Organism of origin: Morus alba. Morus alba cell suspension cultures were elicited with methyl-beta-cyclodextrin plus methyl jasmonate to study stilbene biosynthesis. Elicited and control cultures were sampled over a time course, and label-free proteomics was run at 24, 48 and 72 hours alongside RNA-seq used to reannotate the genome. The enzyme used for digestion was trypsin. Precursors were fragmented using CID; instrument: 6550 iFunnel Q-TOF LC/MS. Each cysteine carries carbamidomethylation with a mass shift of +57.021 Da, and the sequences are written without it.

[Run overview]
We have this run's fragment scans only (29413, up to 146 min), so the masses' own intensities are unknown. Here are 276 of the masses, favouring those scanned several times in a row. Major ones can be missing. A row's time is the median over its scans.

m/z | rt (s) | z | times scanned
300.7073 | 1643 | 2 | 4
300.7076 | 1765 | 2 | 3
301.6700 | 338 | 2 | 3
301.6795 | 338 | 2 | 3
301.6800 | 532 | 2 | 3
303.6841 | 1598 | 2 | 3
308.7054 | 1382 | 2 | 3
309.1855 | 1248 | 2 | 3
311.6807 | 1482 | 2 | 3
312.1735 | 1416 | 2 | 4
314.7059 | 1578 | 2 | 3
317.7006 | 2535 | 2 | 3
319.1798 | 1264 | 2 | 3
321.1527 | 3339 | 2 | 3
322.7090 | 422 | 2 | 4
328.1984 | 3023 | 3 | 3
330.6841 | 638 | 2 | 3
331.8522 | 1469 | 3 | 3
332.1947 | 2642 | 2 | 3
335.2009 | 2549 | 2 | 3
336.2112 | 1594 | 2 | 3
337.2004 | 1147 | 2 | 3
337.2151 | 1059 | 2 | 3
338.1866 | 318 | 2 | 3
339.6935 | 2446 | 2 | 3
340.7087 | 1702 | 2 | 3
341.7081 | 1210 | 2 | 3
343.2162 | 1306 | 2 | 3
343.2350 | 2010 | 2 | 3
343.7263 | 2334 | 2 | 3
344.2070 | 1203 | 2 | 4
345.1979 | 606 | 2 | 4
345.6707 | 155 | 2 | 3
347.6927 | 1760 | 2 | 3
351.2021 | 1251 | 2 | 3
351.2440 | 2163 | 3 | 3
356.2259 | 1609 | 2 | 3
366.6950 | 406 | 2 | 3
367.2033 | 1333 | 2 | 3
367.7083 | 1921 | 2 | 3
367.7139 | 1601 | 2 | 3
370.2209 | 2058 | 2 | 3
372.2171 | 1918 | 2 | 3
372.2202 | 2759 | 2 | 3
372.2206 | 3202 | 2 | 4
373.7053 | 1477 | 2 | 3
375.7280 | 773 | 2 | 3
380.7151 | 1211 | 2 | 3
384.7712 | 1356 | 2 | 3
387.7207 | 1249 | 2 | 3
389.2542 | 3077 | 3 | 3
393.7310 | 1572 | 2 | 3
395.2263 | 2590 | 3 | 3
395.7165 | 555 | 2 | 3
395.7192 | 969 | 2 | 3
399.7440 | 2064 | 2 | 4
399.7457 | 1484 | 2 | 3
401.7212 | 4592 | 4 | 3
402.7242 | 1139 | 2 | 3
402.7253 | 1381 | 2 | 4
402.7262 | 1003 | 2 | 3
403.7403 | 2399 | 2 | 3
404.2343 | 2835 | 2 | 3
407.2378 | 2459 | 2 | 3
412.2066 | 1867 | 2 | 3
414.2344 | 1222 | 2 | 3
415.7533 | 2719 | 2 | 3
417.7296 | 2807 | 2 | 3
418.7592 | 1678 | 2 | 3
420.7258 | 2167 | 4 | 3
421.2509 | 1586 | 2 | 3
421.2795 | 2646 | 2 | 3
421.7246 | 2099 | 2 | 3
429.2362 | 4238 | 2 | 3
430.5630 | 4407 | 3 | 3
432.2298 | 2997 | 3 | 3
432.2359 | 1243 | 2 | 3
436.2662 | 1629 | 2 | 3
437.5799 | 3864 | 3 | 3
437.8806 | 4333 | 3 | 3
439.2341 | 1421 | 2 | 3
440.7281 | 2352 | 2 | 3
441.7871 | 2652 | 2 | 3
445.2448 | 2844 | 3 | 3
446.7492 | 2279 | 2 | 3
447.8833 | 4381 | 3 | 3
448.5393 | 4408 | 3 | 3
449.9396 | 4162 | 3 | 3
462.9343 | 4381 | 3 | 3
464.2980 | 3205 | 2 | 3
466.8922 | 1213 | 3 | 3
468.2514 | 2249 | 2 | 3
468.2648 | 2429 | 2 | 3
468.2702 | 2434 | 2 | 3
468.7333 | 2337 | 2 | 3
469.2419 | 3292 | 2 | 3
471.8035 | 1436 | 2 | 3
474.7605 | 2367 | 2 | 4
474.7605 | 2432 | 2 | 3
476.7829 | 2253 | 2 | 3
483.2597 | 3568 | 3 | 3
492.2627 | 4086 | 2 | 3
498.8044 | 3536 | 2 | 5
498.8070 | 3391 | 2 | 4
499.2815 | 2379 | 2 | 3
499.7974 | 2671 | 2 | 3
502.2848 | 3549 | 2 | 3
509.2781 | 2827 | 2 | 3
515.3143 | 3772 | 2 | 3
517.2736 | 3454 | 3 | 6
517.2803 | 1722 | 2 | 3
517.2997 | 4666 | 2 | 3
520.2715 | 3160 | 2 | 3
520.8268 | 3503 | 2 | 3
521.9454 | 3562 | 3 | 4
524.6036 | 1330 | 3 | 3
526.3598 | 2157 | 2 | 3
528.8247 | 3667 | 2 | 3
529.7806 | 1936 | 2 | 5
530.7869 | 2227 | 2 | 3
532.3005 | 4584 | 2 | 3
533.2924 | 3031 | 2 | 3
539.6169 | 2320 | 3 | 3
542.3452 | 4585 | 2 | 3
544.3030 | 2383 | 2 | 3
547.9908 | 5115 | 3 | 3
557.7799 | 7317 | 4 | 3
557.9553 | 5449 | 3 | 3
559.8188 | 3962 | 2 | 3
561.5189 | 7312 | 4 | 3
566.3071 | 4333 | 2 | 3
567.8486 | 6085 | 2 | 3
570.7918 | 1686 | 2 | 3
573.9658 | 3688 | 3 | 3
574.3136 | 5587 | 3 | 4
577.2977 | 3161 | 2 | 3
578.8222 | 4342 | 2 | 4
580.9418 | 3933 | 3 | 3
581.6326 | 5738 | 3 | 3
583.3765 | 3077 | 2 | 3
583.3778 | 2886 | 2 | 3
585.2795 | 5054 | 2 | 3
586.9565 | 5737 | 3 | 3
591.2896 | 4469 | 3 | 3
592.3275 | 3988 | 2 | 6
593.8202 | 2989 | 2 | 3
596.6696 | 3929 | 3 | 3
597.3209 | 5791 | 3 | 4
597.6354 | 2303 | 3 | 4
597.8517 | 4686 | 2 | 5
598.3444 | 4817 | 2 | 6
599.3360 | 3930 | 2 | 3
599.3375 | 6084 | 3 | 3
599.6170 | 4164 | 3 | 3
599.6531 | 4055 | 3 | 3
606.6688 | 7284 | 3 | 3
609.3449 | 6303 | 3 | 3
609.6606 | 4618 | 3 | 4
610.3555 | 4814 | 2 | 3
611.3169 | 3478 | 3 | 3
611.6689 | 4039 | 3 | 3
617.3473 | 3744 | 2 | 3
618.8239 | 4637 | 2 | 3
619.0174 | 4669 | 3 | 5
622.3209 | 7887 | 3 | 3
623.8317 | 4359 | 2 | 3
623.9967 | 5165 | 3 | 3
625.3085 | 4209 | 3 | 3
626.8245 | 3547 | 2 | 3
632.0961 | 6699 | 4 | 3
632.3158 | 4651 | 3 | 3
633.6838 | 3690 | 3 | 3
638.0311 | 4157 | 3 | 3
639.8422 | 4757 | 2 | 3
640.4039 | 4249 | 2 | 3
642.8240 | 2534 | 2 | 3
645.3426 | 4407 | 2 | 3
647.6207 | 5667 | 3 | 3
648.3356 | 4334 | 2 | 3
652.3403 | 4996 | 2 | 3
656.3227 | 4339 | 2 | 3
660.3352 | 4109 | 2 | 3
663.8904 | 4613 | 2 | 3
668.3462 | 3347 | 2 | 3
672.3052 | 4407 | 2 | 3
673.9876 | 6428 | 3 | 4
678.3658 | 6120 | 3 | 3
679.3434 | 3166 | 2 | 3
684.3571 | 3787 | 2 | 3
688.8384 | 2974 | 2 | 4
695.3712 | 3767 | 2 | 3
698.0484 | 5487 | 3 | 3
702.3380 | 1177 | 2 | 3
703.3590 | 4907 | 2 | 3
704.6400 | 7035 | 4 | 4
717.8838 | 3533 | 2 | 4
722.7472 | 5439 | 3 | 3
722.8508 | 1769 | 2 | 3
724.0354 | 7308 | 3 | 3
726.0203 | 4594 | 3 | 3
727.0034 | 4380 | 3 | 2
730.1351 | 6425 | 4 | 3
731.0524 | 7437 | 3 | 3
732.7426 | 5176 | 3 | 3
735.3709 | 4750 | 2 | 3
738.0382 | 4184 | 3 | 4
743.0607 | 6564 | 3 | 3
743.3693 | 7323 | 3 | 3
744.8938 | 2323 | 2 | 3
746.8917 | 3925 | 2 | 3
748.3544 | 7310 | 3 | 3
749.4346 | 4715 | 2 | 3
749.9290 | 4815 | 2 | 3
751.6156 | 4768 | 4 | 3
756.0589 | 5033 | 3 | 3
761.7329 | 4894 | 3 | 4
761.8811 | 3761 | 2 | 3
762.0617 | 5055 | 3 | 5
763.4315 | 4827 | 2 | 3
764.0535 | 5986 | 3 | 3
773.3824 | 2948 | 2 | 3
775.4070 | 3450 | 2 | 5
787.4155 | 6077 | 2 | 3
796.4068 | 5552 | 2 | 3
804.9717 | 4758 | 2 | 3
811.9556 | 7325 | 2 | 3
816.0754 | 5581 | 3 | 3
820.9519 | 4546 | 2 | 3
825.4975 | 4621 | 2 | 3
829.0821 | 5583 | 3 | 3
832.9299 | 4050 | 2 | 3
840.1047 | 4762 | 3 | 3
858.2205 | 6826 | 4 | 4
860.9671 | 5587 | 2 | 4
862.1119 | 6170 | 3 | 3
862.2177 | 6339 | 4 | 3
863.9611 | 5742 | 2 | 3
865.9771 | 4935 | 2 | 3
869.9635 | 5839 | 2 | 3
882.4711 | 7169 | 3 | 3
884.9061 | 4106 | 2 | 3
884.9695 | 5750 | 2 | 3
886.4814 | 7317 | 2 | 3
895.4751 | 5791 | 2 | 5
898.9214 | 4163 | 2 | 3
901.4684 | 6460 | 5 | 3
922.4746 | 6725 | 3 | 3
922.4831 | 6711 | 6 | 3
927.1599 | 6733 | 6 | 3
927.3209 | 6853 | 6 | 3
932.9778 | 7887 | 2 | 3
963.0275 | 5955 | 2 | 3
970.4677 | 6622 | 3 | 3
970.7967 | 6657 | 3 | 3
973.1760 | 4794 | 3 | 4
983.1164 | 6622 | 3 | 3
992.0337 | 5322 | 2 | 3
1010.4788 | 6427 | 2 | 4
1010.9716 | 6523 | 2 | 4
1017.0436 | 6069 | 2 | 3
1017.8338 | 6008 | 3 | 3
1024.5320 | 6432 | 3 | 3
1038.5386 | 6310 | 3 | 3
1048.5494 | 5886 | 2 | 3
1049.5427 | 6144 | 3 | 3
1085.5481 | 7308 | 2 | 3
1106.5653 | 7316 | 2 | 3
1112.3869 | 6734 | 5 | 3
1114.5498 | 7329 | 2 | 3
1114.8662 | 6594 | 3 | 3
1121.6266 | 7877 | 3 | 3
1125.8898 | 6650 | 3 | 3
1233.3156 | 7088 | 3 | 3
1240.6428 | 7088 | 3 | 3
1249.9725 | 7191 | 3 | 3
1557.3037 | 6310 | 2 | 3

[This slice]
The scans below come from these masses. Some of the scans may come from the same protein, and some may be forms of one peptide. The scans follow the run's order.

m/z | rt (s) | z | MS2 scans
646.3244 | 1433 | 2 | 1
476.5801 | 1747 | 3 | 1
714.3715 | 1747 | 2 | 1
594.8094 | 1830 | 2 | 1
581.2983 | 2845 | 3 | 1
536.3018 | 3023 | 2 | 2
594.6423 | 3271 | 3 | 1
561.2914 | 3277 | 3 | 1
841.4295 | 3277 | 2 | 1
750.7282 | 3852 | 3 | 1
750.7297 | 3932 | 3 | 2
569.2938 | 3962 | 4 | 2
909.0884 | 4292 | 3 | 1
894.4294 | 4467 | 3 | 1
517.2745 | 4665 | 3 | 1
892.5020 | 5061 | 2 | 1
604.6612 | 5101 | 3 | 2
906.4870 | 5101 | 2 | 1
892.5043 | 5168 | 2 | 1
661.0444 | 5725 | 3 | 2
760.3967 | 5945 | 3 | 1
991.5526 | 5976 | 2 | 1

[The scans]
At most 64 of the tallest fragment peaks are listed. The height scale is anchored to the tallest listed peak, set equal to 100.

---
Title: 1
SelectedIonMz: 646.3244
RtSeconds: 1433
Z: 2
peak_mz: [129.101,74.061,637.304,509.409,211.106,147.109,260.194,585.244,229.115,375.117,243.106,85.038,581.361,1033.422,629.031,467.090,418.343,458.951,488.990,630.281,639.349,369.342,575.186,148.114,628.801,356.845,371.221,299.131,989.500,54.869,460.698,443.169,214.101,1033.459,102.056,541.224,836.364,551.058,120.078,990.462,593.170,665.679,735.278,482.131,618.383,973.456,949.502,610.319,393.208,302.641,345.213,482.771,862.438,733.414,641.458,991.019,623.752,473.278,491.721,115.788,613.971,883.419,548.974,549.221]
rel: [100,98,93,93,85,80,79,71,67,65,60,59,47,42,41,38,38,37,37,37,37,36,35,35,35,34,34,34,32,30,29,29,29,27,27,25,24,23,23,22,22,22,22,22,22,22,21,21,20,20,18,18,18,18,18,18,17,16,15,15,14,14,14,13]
Annotated peaks:
260.194 y2 +LK
618.383 y5 +KTE
733.414 y6 +D
862.438 y7 +E
949.502 y8 +S
229.115 b2 +(+27.99)-VT
129.101 y1-H2O
371.221 y3-H2O
211.106 b2-H2O
541.224 b5-H2O
637.304 precursor-H2O²⁺
74.061 imm. T
102.056 imm. E
Top hit: (+27.99)-VTNSEDKTELK
Posterior probability: 30%
Lower-ranked matches: VT(+27.99)NSEDKTELK (5%)
Same sequence; the site is what is uncertain.
From: a variant or close relative of Chalcone synthase 3 (CHS3, A0A0M3STX2, Morus alba), if the peptide is right

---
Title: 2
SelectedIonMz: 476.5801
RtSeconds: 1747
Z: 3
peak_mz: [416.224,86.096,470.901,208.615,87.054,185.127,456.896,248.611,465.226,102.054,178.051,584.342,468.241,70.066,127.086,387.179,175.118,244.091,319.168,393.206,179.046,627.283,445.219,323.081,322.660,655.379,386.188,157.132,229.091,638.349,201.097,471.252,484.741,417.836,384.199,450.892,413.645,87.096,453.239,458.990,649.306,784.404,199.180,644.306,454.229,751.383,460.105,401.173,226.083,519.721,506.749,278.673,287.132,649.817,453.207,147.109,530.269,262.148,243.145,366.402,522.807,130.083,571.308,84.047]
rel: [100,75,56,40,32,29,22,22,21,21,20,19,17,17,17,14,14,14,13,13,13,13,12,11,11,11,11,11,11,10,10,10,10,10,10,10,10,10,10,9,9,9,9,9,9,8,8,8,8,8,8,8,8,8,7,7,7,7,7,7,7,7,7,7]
Annotated peaks:
175.118 y1 +R
262.148 y2 +S
319.168 y3 +G
416.224 y4 +P
208.615 y4²⁺
530.269 y5 +N
644.306 y6 +N
322.660 y6²⁺
387.179 y7²⁺ +E
185.127 b2 +IA
471.252 b4 +K(+43.01)D
584.342 b5 +L
655.379 b6 +A
784.404 b7 +E
506.749 b9²⁺ +NN
627.283 y6-NH3
649.306 y12-NH3²⁺
453.239 b4-H2O
454.229 b4-NH3
638.349 b6-NH3
384.199 b7-NH3²⁺
157.132 a2
470.901 precursor-NH3³⁺
201.097 internal-NN-CO
226.083 internal-EN-H2O
229.091 internal-NN
243.145 internal-AK(+43.01)
244.091 internal-EN
287.132 internal-K(+43.01)D
70.066 imm. P
86.096 imm. L/I
87.054 imm. N
102.054 imm. E
Top hit: IAK(+43.01)DLAENNPGSR
Posterior probability: 60%
Lower-ranked matches: (+43.01)-IAKDLAENNPGSR (20%)
Same sequence; the site is what is uncertain.
From: a variant or close relative of Chalcone synthase 3 (CHS3, A0A0M3STX2, Morus alba), if the peptide is right

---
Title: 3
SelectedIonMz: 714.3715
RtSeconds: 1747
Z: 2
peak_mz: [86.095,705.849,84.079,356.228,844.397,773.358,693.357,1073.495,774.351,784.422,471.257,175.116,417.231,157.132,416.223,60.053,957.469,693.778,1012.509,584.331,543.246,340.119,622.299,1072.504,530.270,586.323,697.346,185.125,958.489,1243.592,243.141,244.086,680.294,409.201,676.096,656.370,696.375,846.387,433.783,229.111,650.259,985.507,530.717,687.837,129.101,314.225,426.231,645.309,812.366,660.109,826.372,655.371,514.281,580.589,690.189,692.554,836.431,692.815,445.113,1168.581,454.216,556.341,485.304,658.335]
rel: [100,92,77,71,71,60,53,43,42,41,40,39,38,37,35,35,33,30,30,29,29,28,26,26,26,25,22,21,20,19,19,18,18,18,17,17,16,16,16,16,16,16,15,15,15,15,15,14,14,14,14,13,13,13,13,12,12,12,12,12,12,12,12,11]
Annotated peaks:
175.116 y1 +R
416.223 y4 +PGS
530.270 y5 +N
773.358 y7 +EN
844.397 y8 +A
957.469 y9 +L
1072.504 y10 +D
1243.592 y11 +K(+43.01)
622.299 y11²⁺
185.125 b2 +IA
356.228 b3 +K(+43.01)
471.257 b4 +D
584.331 b5 +L
655.371 b6 +A
784.422 b7 +E
1012.509 b9 +NN
826.372 y8-H2O
157.132 a2
556.341 a5
705.849 precursor-NH3²⁺
86.095 imm. L/I
Top hit: IAK(+43.01)DLAENNPGSR
Posterior probability: 90%
Lower-ranked matches: none found
From: a variant or close relative of Chalcone synthase 3 (CHS3, A0A0M3STX2, Morus alba)

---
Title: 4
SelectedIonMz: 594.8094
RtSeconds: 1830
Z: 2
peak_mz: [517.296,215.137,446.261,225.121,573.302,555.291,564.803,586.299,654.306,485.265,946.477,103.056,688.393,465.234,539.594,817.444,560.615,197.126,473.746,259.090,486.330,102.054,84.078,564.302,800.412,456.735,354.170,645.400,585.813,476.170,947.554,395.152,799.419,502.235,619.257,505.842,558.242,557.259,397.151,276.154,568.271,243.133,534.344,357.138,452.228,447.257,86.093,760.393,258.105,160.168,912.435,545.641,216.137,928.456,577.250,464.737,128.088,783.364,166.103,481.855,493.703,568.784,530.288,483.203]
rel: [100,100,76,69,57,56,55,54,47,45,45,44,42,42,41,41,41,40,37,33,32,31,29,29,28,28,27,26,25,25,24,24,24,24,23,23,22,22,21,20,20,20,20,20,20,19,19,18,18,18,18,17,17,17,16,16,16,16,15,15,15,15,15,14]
Annotated peaks:
276.154 y2 +EK
446.261 y4 +GL
517.296 y5 +A
688.393 y6 +K(+43.01)
817.444 y7 +E
946.477 y8 +E
473.746 y8²⁺
530.288 y9²⁺ +I
243.133 b2 +EI
799.419 y7-H2O
800.412 y7-NH3
928.456 y8-H2O
464.737 y8-H2O²⁺
465.234 y8-NH3²⁺
225.121 b2-H2O
354.170 b3-H2O
483.203 b4-H2O
654.306 b5-H2O
783.364 b7-NH3
102.054 a1
215.137 a2
585.813 precursor-H2O²⁺
586.299 precursor-NH3²⁺
259.090 internal-EE
Top hit: EIEEK(+43.01)AGLEK
Posterior probability: 90%
Lower-ranked matches: none found
From: a variant or close relative of Chalcone synthase 3 (CHS3, A0A0M3STX2, Morus alba)

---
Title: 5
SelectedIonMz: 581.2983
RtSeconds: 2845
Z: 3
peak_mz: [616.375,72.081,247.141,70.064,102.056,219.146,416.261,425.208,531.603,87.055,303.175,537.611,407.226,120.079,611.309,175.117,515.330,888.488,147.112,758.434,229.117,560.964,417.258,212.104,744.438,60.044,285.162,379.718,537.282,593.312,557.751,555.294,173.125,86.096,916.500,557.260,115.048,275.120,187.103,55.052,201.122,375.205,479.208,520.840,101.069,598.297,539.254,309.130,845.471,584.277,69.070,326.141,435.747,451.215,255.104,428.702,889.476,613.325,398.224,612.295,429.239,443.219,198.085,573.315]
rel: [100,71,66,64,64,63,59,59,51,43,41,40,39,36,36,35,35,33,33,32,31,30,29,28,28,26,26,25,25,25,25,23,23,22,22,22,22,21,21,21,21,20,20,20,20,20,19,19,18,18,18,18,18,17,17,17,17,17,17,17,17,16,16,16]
Annotated peaks:
175.117 y1 +R
303.175 y2 +Q
416.261 y3 +I
515.330 y4 +V
616.375 y5 +T
744.438 y6 +Q
888.488 y8 +GS
115.048 b1 +(+43.01)-A
212.104 b2 +P
326.141 b3 +N
539.254 b5 +NV
407.226 y7-H2O²⁺
435.747 y8-H2O²⁺
593.312 y11-H2O²⁺
87.055 a1
611.309 internal-PNNVSV
60.044 imm. S
70.064 imm. P
72.081 imm. V
86.096 imm. L/I
101.069 imm. Q
102.056 imm. E
Top hit: (+43.01)-APNNVSVEGSQTVIQR
Posterior probability: 85%
Lower-ranked matches: none found
From: a variant or close relative of Chalcone synthase 3 (CHS3, A0A0M3STX2, Morus alba)

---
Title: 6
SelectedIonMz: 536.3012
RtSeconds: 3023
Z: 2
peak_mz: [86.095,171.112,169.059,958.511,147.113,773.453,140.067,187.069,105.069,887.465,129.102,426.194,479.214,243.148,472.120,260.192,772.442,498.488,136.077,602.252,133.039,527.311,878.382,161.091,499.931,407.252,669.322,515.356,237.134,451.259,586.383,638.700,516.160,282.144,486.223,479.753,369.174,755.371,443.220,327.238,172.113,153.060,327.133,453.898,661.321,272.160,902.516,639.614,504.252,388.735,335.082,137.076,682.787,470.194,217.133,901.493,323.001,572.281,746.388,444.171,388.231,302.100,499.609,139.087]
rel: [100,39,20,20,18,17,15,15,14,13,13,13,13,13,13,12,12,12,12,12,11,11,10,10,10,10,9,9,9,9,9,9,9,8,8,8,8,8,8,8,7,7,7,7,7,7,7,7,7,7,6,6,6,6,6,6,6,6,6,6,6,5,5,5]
Annotated peaks:
147.113 y1 +K
260.192 y2 +I
515.356 y5 +IAA
586.383 y6 +A
772.442 y8 +S(+27.99)A
901.493 y9 +E
451.259 y9²⁺
958.511 y10 +G
171.112 b2 +LG
486.223 b5 +ES(+27.99)A
129.102 y1-H2O
282.144 b3-H2O
272.160 a3
86.095 imm. L/I
Top hit: LGES(+27.99)AAIAAIK
Posterior probability: 40%
Lower-ranked matches: LGES(+27.99)AAIAALK (40%)
Leucine and isoleucine cannot be told apart here.
From: a variant or close relative of Chalcone synthase 3 (CHS3, A0A0M3STX2, Morus alba)

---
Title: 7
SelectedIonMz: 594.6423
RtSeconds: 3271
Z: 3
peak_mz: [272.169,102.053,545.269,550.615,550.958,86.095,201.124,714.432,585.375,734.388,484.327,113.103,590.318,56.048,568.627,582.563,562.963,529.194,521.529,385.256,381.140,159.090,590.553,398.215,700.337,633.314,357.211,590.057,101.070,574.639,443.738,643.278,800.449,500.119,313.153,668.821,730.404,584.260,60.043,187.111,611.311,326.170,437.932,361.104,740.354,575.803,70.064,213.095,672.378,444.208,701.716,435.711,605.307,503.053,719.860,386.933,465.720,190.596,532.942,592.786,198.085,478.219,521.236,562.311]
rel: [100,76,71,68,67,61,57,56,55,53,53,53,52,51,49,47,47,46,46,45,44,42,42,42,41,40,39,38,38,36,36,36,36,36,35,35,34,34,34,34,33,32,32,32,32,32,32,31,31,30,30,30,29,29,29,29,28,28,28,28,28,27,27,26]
Annotated peaks:
272.169 y2 +PR
385.256 y3 +I
484.327 y4 +V
585.375 y5 +T
800.449 y7 +SQ
60.043 imm. S
70.064 imm. P
86.095 imm. L/I
101.070 imm. Q
Top hit: (+43.01)-APNNVSVEQSQTVIPR
Posterior probability: 35%
Lower-ranked matches: none found
From: a variant or close relative of Chalcone synthase 3 (CHS3, A0A0M3STX2, Morus alba), if the peptide is right

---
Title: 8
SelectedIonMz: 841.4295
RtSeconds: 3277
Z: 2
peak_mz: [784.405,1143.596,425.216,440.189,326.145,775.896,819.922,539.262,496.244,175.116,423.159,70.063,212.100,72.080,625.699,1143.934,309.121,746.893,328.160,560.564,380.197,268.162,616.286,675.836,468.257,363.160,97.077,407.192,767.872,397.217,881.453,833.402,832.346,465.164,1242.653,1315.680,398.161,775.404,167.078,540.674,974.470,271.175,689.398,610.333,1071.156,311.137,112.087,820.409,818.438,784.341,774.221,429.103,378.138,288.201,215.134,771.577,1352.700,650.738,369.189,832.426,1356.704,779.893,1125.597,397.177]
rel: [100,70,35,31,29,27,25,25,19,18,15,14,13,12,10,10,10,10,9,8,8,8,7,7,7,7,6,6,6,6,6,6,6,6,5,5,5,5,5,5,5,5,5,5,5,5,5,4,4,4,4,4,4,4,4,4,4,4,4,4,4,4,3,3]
Annotated peaks:
175.116 y1 +R
288.201 y2 +I
689.398 y6
818.438 y7 +E
1143.596 y10 +PVE
1242.653 y11 +V
1356.704 y12 +N
784.405 y14²⁺ +PN
212.100 b2 +(+43.01)-AP
326.145 b3 +N
440.189 b4 +N
539.262 b5 +V
271.175 y2-NH3
1125.597 y10-H2O
775.404 y14-H2O²⁺
775.896 y14-NH3²⁺
309.121 b3-NH3
423.159 b4-NH3
832.426 precursor-H2O²⁺
328.160 internal-NNV
425.216 internal-PNNV
70.063 imm. P
72.080 imm. V
112.087 imm. R-NH3
Top hit: (+43.01)-APNNVPVEESQSVIR
Posterior probability: 90%
Lower-ranked matches: none found
From: a variant or close relative of Chalcone synthase 3 (CHS3, A0A0M3STX2, Morus alba)

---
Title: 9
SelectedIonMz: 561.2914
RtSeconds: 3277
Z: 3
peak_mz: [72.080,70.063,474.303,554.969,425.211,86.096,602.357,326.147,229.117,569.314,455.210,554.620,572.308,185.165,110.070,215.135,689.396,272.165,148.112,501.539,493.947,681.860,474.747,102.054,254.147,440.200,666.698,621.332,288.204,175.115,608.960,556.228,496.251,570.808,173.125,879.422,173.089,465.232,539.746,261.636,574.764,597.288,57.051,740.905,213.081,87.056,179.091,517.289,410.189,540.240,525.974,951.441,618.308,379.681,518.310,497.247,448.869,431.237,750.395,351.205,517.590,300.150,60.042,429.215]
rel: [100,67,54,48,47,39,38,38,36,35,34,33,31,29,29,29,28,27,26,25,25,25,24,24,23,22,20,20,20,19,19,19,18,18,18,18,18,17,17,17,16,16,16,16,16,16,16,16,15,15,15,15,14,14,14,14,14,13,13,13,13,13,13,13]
Annotated peaks:
288.204 y2 +IR
474.303 y4 +SV
602.357 y5 +Q
689.396 y6 +S
572.308 y10²⁺
326.147 b3 +(+43.01)-APN
618.308 b6-H2O
87.056 a1
70.063 imm. P
72.080 imm. V
86.096 imm. L/I
102.054 imm. E
Top hit: (+43.01)-APNNVPVEESQSVIR
Posterior probability: 40%
Lower-ranked matches: none found
From: a variant or close relative of Chalcone synthase 3 (CHS3, A0A0M3STX2, Morus alba), if the peptide is right

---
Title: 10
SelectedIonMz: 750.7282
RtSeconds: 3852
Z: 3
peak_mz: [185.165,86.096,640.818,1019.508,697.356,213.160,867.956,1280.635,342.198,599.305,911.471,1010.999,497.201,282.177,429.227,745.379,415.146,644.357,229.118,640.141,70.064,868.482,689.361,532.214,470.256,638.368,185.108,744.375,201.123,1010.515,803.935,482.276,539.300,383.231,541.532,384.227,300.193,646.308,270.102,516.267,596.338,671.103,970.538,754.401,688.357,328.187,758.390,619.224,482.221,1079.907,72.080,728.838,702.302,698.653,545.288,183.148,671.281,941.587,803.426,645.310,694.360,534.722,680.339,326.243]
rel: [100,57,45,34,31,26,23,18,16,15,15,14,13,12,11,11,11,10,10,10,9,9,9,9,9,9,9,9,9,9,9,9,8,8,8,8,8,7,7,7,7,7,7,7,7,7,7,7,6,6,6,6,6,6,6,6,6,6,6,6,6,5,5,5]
Annotated peaks:
482.276 y4
539.300 y5 +G
638.368 y6 +V
1280.635 y12
640.818 y12²⁺
697.356 y13²⁺ +L
803.426 y15²⁺ +VI
867.956 y16²⁺ +E
911.471 y17²⁺ +S
1019.508 y19²⁺ +ST(+27.99)
213.160 b2 +LV
300.193 b3 +S
429.227 b4 +T(+27.99)
516.267 b5 +S
645.310 b6 +E
744.375 b7 +V
970.538 b9 +IL
688.357 y13-H2O²⁺
745.379 y14-NH3²⁺
1010.515 y19-H2O²⁺
1010.999 y19-NH3²⁺
282.177 b3-H2O
185.165 a2
201.123 internal-TV
229.118 internal-EV
326.243 internal-VIL
342.198 internal-EVI
70.064 imm. P
72.080 imm. V
86.096 imm. L/I
803.935 y15²⁺ M+1
Top hit: LVST(+27.99)SEVILPNSENTVGGHLR
Posterior probability: 55%
Lower-ranked matches: LVS(+27.99)TSEVILPNSENTVGGHLR (30%); LVSTS(+27.99)EVILPNSENTVGGHLR (5%)
Same sequence; the site is what is uncertain.
From: a variant or close relative of Chalcone synthase 3 (CHS3, A0A0M3STX2, Morus alba)

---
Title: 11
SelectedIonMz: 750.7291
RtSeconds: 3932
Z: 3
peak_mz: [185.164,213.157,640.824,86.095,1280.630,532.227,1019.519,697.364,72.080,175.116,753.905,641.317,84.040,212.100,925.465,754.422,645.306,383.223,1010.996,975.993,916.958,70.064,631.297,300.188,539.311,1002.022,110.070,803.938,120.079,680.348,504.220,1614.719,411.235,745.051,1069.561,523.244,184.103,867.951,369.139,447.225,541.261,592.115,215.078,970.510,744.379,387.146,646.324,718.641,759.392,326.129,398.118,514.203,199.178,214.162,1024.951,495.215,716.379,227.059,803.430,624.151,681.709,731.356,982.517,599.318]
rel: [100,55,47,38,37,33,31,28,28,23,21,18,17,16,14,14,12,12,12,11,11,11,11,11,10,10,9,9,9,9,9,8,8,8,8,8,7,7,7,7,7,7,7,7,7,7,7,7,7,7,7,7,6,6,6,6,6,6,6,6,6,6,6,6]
Annotated peaks:
175.116 y1 +R
539.311 y5
982.517 y9
1280.630 y12 +PNS
640.824 y12²⁺
697.364 y13²⁺ +L
753.905 y14²⁺ +I
803.430 y15²⁺ +V
867.951 y16²⁺ +E
925.465 y17²⁺ +S(+27.99)
975.993 y18²⁺ +T
1019.519 y19²⁺ +S
213.157 b2 +LV
300.188 b3 +S
645.306 b6 +TS(+27.99)E
744.379 b7 +V
916.958 y17-NH3²⁺
1010.996 y19-NH3²⁺
383.223 b4-H2O
185.164 a2
716.379 a7
745.051 precursor-NH3³⁺
212.100 internal-PN
70.064 imm. P
72.080 imm. V
86.095 imm. L/I
110.070 imm. H
214.162 b2 M+1
803.938 y15²⁺ M+1
Top hit: LVSTS(+27.99)EVILPNSENTVGGHLR
Posterior probability: 90%
Lower-ranked matches: none found
From: a variant or close relative of Chalcone synthase 3 (CHS3, A0A0M3STX2, Morus alba)

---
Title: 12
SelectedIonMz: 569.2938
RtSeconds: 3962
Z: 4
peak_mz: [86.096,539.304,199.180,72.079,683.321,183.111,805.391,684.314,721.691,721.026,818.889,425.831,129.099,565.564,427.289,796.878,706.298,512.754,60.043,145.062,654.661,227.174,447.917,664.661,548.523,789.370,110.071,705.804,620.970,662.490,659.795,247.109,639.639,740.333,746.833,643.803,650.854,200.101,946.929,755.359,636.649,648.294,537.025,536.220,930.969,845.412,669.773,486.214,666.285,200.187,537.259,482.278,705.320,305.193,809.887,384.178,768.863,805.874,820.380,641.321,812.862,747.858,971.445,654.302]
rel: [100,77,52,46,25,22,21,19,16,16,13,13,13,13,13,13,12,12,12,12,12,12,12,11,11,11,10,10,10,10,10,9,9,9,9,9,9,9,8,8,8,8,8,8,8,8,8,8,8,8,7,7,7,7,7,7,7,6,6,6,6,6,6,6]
Annotated peaks: none
Top hit: unassigned

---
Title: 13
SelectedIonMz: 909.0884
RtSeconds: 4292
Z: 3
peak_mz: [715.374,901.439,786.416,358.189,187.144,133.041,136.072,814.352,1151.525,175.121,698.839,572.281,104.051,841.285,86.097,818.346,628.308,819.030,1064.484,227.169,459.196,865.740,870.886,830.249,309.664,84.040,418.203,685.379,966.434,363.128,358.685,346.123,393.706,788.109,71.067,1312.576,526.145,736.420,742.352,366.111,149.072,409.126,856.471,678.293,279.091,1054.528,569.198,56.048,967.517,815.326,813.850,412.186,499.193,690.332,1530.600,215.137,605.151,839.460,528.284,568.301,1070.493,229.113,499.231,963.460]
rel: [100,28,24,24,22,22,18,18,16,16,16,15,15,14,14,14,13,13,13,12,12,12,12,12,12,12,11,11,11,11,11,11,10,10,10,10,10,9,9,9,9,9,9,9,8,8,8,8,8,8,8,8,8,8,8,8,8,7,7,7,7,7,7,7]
Annotated peaks:
175.121 y1 +R
418.203 y3 +NE
309.664 y5²⁺ +SI
715.374 y6 +P
358.189 y6²⁺
786.416 y7 +A
393.706 y7²⁺
901.439 y8 +D
1064.484 y9 +Y
1151.525 y10 +S
813.850 y14²⁺
870.886 y15²⁺ +N
215.137 b2 +LT
572.281 b5 +EDI
685.379 b6 +L
856.471 b7 +K(+43.01)
839.460 b7-NH3
967.517 b8-H2O
698.839 b12-H2O²⁺
187.144 a2
346.123 internal-TED
86.097 imm. L/I
104.051 imm. M
133.041 imm. C(cam)
Top hit: LTEDILK(+43.01)ENPSMCSYDAPSINER
Posterior probability: 90%
Lower-ranked matches: none found
From: a variant or close relative of Chalcone synthase 3 (CHS3, A0A0M3STX2, Morus alba)

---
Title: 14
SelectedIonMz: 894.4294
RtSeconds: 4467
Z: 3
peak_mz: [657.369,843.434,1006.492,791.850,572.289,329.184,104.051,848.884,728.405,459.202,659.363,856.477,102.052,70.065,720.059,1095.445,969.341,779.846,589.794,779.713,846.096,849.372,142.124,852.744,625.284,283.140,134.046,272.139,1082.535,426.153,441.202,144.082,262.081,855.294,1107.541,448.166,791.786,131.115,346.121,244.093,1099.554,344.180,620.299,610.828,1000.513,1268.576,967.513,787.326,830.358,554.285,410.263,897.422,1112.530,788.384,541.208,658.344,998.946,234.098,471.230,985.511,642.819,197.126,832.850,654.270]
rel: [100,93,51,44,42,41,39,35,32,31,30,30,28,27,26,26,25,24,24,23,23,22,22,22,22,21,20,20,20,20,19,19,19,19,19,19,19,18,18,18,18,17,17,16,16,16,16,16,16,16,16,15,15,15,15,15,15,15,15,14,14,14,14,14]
Annotated peaks:
657.369 y6
329.184 y6²⁺
728.405 y7 +A
843.434 y8 +D
1006.492 y9 +Y
1107.541 y10 +T
554.285 y10²⁺
791.850 y14²⁺
848.884 y15²⁺ +N
998.946 y17²⁺ +K(+43.01)E
344.180 b3 +LTE
459.202 b4 +D
572.289 b5 +I
856.477 b7 +LK(+43.01)
985.511 b8 +E
1099.554 b9 +N
625.284 y11-H2O²⁺
197.126 b2-H2O
441.202 b4-H2O
967.513 b8-H2O
1082.535 b9-NH3
244.093 internal-EN
346.121 internal-TED
70.065 imm. P
104.051 imm. M
Top hit: LTEDILK(+43.01)ENPSMCTYDAPSLNAR
Posterior probability: 90%
Lower-ranked matches: none found
From: a variant or close relative of Chalcone synthase 3 (CHS3, A0A0M3STX2, Morus alba)

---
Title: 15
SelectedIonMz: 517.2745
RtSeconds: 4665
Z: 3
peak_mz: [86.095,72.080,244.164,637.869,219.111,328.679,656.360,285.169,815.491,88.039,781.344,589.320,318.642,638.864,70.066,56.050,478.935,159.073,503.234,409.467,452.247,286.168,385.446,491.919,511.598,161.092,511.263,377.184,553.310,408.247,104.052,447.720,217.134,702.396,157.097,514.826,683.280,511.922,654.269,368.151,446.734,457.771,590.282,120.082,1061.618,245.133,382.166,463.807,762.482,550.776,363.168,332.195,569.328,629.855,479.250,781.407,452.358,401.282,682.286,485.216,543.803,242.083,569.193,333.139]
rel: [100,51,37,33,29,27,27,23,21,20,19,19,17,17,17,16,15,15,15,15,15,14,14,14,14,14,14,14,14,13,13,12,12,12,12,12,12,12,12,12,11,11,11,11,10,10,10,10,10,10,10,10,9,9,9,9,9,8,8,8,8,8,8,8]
Annotated peaks: none
Top hit: not identified

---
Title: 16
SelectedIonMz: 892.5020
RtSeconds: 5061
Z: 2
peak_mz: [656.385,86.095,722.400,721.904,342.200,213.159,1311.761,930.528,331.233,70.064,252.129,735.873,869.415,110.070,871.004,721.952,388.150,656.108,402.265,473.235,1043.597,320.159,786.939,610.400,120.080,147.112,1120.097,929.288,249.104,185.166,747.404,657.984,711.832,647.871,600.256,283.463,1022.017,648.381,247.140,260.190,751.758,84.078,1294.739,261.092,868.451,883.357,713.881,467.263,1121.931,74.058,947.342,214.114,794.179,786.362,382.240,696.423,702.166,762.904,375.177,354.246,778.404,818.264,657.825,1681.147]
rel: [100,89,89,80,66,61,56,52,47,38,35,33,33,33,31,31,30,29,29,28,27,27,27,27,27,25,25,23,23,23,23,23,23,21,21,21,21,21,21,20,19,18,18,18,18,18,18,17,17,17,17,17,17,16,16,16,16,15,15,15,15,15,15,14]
Annotated peaks:
147.112 y1 +K
331.233 y3 +AI
402.265 y4 +A
930.528 y10
1043.597 y11 +L
1311.761 y13 +PK(+43.01)
656.385 y13²⁺
721.904 y14²⁺ +M
213.159 b2 +LV
342.200 b3 +E
473.235 b4 +M
762.904 b15²⁺
1294.739 y13-NH3
647.871 y13-NH3²⁺
185.166 a2
70.064 imm. P
86.095 imm. L/I
722.400 y14²⁺ M+1
Top hit: LVEMPK(+43.01)LGESAAIAAIK
Posterior probability: 45%
Lower-ranked matches: IVEMPK(+43.01)LGESAAIAALK (45%)
Leucine and isoleucine cannot be told apart here.
From: a variant or close relative of Chalcone synthase 3 (CHS3, A0A0M3STX2, Morus alba)

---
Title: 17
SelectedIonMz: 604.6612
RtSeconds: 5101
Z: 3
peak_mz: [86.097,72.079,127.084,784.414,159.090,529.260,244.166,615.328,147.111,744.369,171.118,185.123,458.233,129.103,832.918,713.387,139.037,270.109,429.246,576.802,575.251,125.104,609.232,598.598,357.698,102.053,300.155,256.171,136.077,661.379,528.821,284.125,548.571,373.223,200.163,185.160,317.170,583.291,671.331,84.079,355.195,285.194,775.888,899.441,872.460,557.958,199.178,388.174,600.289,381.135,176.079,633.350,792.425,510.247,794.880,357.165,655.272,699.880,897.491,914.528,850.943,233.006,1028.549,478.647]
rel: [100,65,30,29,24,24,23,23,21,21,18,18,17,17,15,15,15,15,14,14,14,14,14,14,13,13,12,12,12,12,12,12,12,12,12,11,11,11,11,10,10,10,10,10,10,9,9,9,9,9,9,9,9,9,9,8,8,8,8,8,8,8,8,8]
Annotated peaks:
147.111 y1 +K
244.166 y2 +P
429.246 y4 +GQ
615.328 y5 +W
744.369 y6 +E
1028.549 y8 +IK(+43.01)
300.155 b3 +LGE
458.233 b5 +SA
529.260 b6 +A
713.387 b8 +IA
784.414 b9 +A
897.491 b10 +I
129.103 y1-H2O
355.195 y3-NH3
576.802 y10-H2O²⁺
633.350 y11-H2O²⁺
775.888 b15-H2O²⁺
86.097 imm. L/I
159.090 imm. W
Top hit: LGESAAIAAIK(+43.01)EWGQPK
Posterior probability: 45%
Lower-ranked matches: LGESAAIAALK(+43.01)EWGQPK (45%)
Leucine and isoleucine cannot be told apart here.
From: a variant or close relative of Chalcone synthase 3 (CHS3, A0A0M3STX2, Morus alba)

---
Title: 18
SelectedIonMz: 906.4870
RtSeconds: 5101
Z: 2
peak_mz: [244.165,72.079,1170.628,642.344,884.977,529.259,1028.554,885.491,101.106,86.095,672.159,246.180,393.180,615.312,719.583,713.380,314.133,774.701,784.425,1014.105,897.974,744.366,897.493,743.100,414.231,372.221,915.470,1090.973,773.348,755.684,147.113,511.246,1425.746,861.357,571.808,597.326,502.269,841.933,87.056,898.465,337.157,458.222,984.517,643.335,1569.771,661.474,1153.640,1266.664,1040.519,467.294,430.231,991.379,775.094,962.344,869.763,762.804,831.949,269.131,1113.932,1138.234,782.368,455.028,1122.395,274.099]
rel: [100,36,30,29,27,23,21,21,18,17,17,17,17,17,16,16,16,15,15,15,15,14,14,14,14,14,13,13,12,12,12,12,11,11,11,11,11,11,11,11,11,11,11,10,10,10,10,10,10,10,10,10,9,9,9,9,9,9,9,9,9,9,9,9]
Annotated peaks:
147.113 y1 +K
244.165 y2 +P
372.221 y3 +Q
744.366 y6 +EWG
915.470 y7 +K(+43.01)
1028.554 y8 +I
1170.628 y10 +AA
458.222 b5
529.259 b6 +A
642.344 b7 +I
713.380 b8 +A
784.425 b9 +A
897.493 b10 +I
1266.664 y11-NH3
511.246 b6-H2O
430.231 a5
897.974 precursor-NH3²⁺
414.231 internal-IK(+43.01)E
86.095 imm. L/I
101.106 imm. K
Top hit: LGESAAIAAIK(+43.01)EWGQPK
Posterior probability: 45%
Lower-ranked matches: LGESAAIAALK(+43.01)EWGQPK (45%)
Leucine and isoleucine cannot be told apart here.
From: a variant or close relative of Chalcone synthase 3 (CHS3, A0A0M3STX2, Morus alba)

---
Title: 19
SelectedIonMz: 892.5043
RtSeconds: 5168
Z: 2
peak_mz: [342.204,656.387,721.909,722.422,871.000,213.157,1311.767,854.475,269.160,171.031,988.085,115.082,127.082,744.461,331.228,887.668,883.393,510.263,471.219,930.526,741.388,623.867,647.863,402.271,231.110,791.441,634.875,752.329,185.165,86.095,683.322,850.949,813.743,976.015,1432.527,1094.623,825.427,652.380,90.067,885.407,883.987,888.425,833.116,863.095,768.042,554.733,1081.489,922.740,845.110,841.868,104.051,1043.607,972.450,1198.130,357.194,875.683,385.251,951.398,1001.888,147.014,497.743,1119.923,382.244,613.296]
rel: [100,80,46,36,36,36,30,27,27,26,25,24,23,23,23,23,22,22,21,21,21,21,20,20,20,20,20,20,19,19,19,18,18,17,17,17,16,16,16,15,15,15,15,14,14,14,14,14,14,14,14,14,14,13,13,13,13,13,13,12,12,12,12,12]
Annotated peaks:
331.228 y3 +AIK
402.271 y4 +A
744.461 y8
930.526 y10 +GE
1043.607 y11 +L
1311.767 y13 +PK(+43.01)
656.387 y13²⁺
721.909 y14²⁺ +M
213.157 b2 +LV
342.204 b3 +E
741.388 b6 +MPK(+43.01)
854.475 b7 +L
385.251 y4-NH3
647.863 y13-NH3²⁺
185.165 a2
883.987 precursor-NH3²⁺
382.244 internal-PK(+43.01)L
86.095 imm. L/I
104.051 imm. M
Top hit: LVEMPK(+43.01)LGESAAIAAIK
Posterior probability: 45%
Lower-ranked matches: IVEMPK(+43.01)LGESAAIAALK (45%)
Leucine and isoleucine cannot be told apart here.
From: a variant or close relative of Chalcone synthase 3 (CHS3, A0A0M3STX2, Morus alba)

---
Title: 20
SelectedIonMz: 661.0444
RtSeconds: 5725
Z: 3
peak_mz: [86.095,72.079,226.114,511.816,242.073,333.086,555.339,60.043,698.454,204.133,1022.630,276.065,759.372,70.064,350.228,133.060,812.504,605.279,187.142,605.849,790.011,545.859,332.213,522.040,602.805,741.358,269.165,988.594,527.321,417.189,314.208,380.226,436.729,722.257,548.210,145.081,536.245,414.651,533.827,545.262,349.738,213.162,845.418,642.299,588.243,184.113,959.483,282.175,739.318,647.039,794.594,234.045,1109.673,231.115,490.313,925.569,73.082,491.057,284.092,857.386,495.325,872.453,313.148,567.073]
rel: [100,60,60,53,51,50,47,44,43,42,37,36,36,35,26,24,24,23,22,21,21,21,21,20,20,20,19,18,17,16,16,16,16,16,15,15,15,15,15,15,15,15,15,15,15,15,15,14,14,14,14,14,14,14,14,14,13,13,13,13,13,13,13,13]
Annotated peaks:
204.133 y2 +GK
698.454 y6
349.738 y6²⁺
925.569 y8 +QV
1022.630 y9 +P
511.816 y9²⁺
1109.673 y10 +S
555.339 y10²⁺
276.065 b2 +DC
333.086 b3 +G
759.372 b7
872.453 b8 +L
959.483 b9 +S
642.299 b6-H2O
741.358 b7-H2O
313.148 internal-SPQ
314.208 internal-TIV
495.325 internal-PK(+43.01)II
60.043 imm. S
70.064 imm. P
72.079 imm. V
86.095 imm. L/I
73.082 imm. V M+1
Top hit: DCGLTIVLSPQVPK(+43.01)IIGK
Posterior probability: 35%
Lower-ranked matches: none found
From: a variant or close relative of Chalcone synthase 3 (CHS3, A0A0M3STX2, Morus alba), if the peptide is right

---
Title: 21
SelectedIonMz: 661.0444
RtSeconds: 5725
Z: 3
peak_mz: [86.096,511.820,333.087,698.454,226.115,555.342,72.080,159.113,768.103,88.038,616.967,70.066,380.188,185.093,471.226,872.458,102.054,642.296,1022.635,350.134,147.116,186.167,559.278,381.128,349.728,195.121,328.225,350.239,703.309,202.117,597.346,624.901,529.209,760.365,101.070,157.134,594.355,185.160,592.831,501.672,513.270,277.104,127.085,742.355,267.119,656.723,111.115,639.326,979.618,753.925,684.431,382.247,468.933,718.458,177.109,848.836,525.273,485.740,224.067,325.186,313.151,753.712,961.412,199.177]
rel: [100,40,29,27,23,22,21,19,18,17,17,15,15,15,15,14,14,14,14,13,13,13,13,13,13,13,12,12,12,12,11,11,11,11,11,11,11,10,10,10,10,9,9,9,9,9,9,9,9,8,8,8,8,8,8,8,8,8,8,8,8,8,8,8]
Annotated peaks:
698.454 y6
349.728 y6²⁺
1022.635 y9 +PQV
511.820 y9²⁺
555.342 y10²⁺ +S
333.087 b3 +DCG
872.458 b8
529.209 b5-H2O
642.296 b6-H2O
88.038 a1
313.151 internal-SPQ
325.186 internal-PQV
328.225 internal-LTI
70.066 imm. P
72.080 imm. V
86.096 imm. L/I
101.070 imm. Q
Top hit: DCGLTIVLSPQVPKIIGK(+43.01)
Posterior probability: 35%
Lower-ranked matches: DCGLTIVLSPQVPK(+43.01)IIGK (5%)
Same sequence; the site is what is uncertain.
From: a variant or close relative of Chalcone synthase 3 (CHS3, A0A0M3STX2, Morus alba), if the peptide is right

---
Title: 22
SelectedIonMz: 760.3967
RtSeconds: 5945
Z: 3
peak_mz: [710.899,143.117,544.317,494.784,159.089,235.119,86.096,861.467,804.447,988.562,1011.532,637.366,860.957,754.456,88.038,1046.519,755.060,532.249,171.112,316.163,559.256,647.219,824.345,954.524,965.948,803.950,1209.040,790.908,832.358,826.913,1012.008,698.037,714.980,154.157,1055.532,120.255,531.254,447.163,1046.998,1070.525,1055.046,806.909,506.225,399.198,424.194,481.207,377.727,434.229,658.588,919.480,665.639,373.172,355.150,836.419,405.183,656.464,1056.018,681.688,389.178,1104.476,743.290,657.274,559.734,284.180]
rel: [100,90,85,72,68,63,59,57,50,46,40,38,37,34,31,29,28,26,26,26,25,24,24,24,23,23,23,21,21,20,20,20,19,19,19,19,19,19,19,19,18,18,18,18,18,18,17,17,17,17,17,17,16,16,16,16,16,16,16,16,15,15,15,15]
Annotated peaks:
754.456 y8
377.727 y8²⁺
988.562 y10 +PH
494.784 y10²⁺
544.317 y11²⁺ +V
637.366 y12²⁺ +W
710.899 y13²⁺ +F
803.950 y15²⁺ +SV
860.957 y16²⁺ +N
1011.532 y18²⁺ +DW
1055.046 y19²⁺ +S
171.112 b2 +GI
373.172 b4 +SD
559.256 b5 +W
1046.519 y19-NH3²⁺
743.290 b7-NH3
143.117 a2
531.254 a5
235.119 internal-PH
86.096 imm. L/I
88.038 imm. D
159.089 imm. W
Top hit: GISDWNSVFWVPHPGGAAILR
Posterior probability: 99%
Lower-ranked matches: none found
From: a variant or close relative of Chalcone synthase 3 (CHS3, A0A0M3STX2, Morus alba)

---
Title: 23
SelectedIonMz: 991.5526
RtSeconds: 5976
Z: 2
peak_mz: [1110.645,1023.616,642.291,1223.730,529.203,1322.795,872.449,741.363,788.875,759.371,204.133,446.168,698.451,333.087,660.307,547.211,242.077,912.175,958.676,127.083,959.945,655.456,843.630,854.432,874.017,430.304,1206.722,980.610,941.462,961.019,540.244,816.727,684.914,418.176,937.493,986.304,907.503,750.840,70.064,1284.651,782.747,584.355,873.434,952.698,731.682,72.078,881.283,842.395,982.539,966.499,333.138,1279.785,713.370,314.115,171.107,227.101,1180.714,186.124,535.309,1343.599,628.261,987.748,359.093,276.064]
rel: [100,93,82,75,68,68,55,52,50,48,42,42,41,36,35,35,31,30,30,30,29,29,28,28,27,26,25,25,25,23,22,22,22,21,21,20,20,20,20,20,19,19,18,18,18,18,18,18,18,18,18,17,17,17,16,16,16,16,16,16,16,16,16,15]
Annotated peaks:
204.133 y2 +GK
430.304 y4 +LI
698.451 y6 +PK(+43.01)
1023.616 y9 +PEV
1110.645 y10 +S
1223.730 y11 +L
1322.795 y12 +V
276.064 b2 +DC
333.087 b3 +G
446.168 b4 +L
547.211 b5 +T
660.307 b6 +I
759.371 b7 +V
872.449 b8 +L
1284.651 b12
186.124 y2-H2O
1206.722 y11-NH3
529.203 b5-H2O
642.291 b6-H2O
741.363 b7-H2O
854.432 b8-H2O
941.462 b9-H2O
418.176 a4
982.539 precursor-H2O²⁺
227.101 internal-PE
70.064 imm. P
72.078 imm. V
Top hit: DCGLTIVLSPEVPK(+43.01)LIGK
Posterior probability: 90%
Lower-ranked matches: none found
From: a variant or close relative of Chalcone synthase 3 (CHS3, A0A0M3STX2, Morus alba)

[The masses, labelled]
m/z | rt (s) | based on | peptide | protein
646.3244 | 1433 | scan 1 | (+27.99)-VTNSEDKTELK (only a guess) | a variant or close relative of CHS3, if the peptide is right
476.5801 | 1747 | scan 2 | IAK(+43.01)DLAENNPGSR (uncertain) | a variant or close relative of CHS3, if the peptide is right
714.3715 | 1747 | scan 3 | IAK(+43.01)DLAENNPGSR | a variant or close relative of CHS3
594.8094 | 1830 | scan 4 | EIEEK(+43.01)AGLEK | a variant or close relative of CHS3
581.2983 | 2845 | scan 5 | (+43.01)-APNNVSVEGSQTVIQR | a variant or close relative of CHS3
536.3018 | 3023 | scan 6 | LGES(+27.99)AAIAAIK (I or L uncertain) | a variant or close relative of CHS3
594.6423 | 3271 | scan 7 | (+43.01)-APNNVSVEQSQTVIPR (only a guess) | a variant or close relative of CHS3, if the peptide is right
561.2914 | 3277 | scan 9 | (+43.01)-APNNVPVEESQSVIR (only a guess) | a variant or close relative of CHS3, if the peptide is right
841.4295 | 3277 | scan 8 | (+43.01)-APNNVPVEESQSVIR | a variant or close relative of CHS3
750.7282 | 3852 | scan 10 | LVST(+27.99)SEVILPNSENTVGGHLR (site uncertain) | a variant or close relative of CHS3
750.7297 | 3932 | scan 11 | LVSTS(+27.99)EVILPNSENTVGGHLR | a variant or close relative of CHS3
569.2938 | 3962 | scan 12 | unassigned | -
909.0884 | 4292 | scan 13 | LTEDILK(+43.01)ENPSMCSYDAPSINER | a variant or close relative of CHS3
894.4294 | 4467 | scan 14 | LTEDILK(+43.01)ENPSMCTYDAPSLNAR | a variant or close relative of CHS3
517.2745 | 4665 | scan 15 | unassigned | -
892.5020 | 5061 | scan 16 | LVEMPK(+43.01)LGESAAIAAIK (I or L uncertain) | a variant or close relative of CHS3
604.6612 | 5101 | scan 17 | LGESAAIAAIK(+43.01)EWGQPK (I or L uncertain) | a variant or close relative of CHS3
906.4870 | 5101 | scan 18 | LGESAAIAAIK(+43.01)EWGQPK (I or L uncertain) | a variant or close relative of CHS3
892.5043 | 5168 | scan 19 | LVEMPK(+43.01)LGESAAIAAIK (I or L uncertain) | a variant or close relative of CHS3
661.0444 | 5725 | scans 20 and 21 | DCGLTIVLSPQVPK(+43.01)IIGK (only a guess) | a variant or close relative of CHS3, if the peptide is right
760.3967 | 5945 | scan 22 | GISDWNSVFWVPHPGGAAILR | a variant or close relative of CHS3
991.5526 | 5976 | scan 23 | DCGLTIVLSPEVPK(+43.01)LIGK | a variant or close relative of CHS3

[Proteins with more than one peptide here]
- Scans 3, 4, 5, 6, 8, 10, 11, 13, 14, 16, 17, 18, 19, 22 and 23: 12 peptides of Chalcone synthase 3 (CHS3, A0A0M3STX2, Morus alba) or of its close relatives. Scans 1, 2, 7, 9, 20 and 21 may belong here too.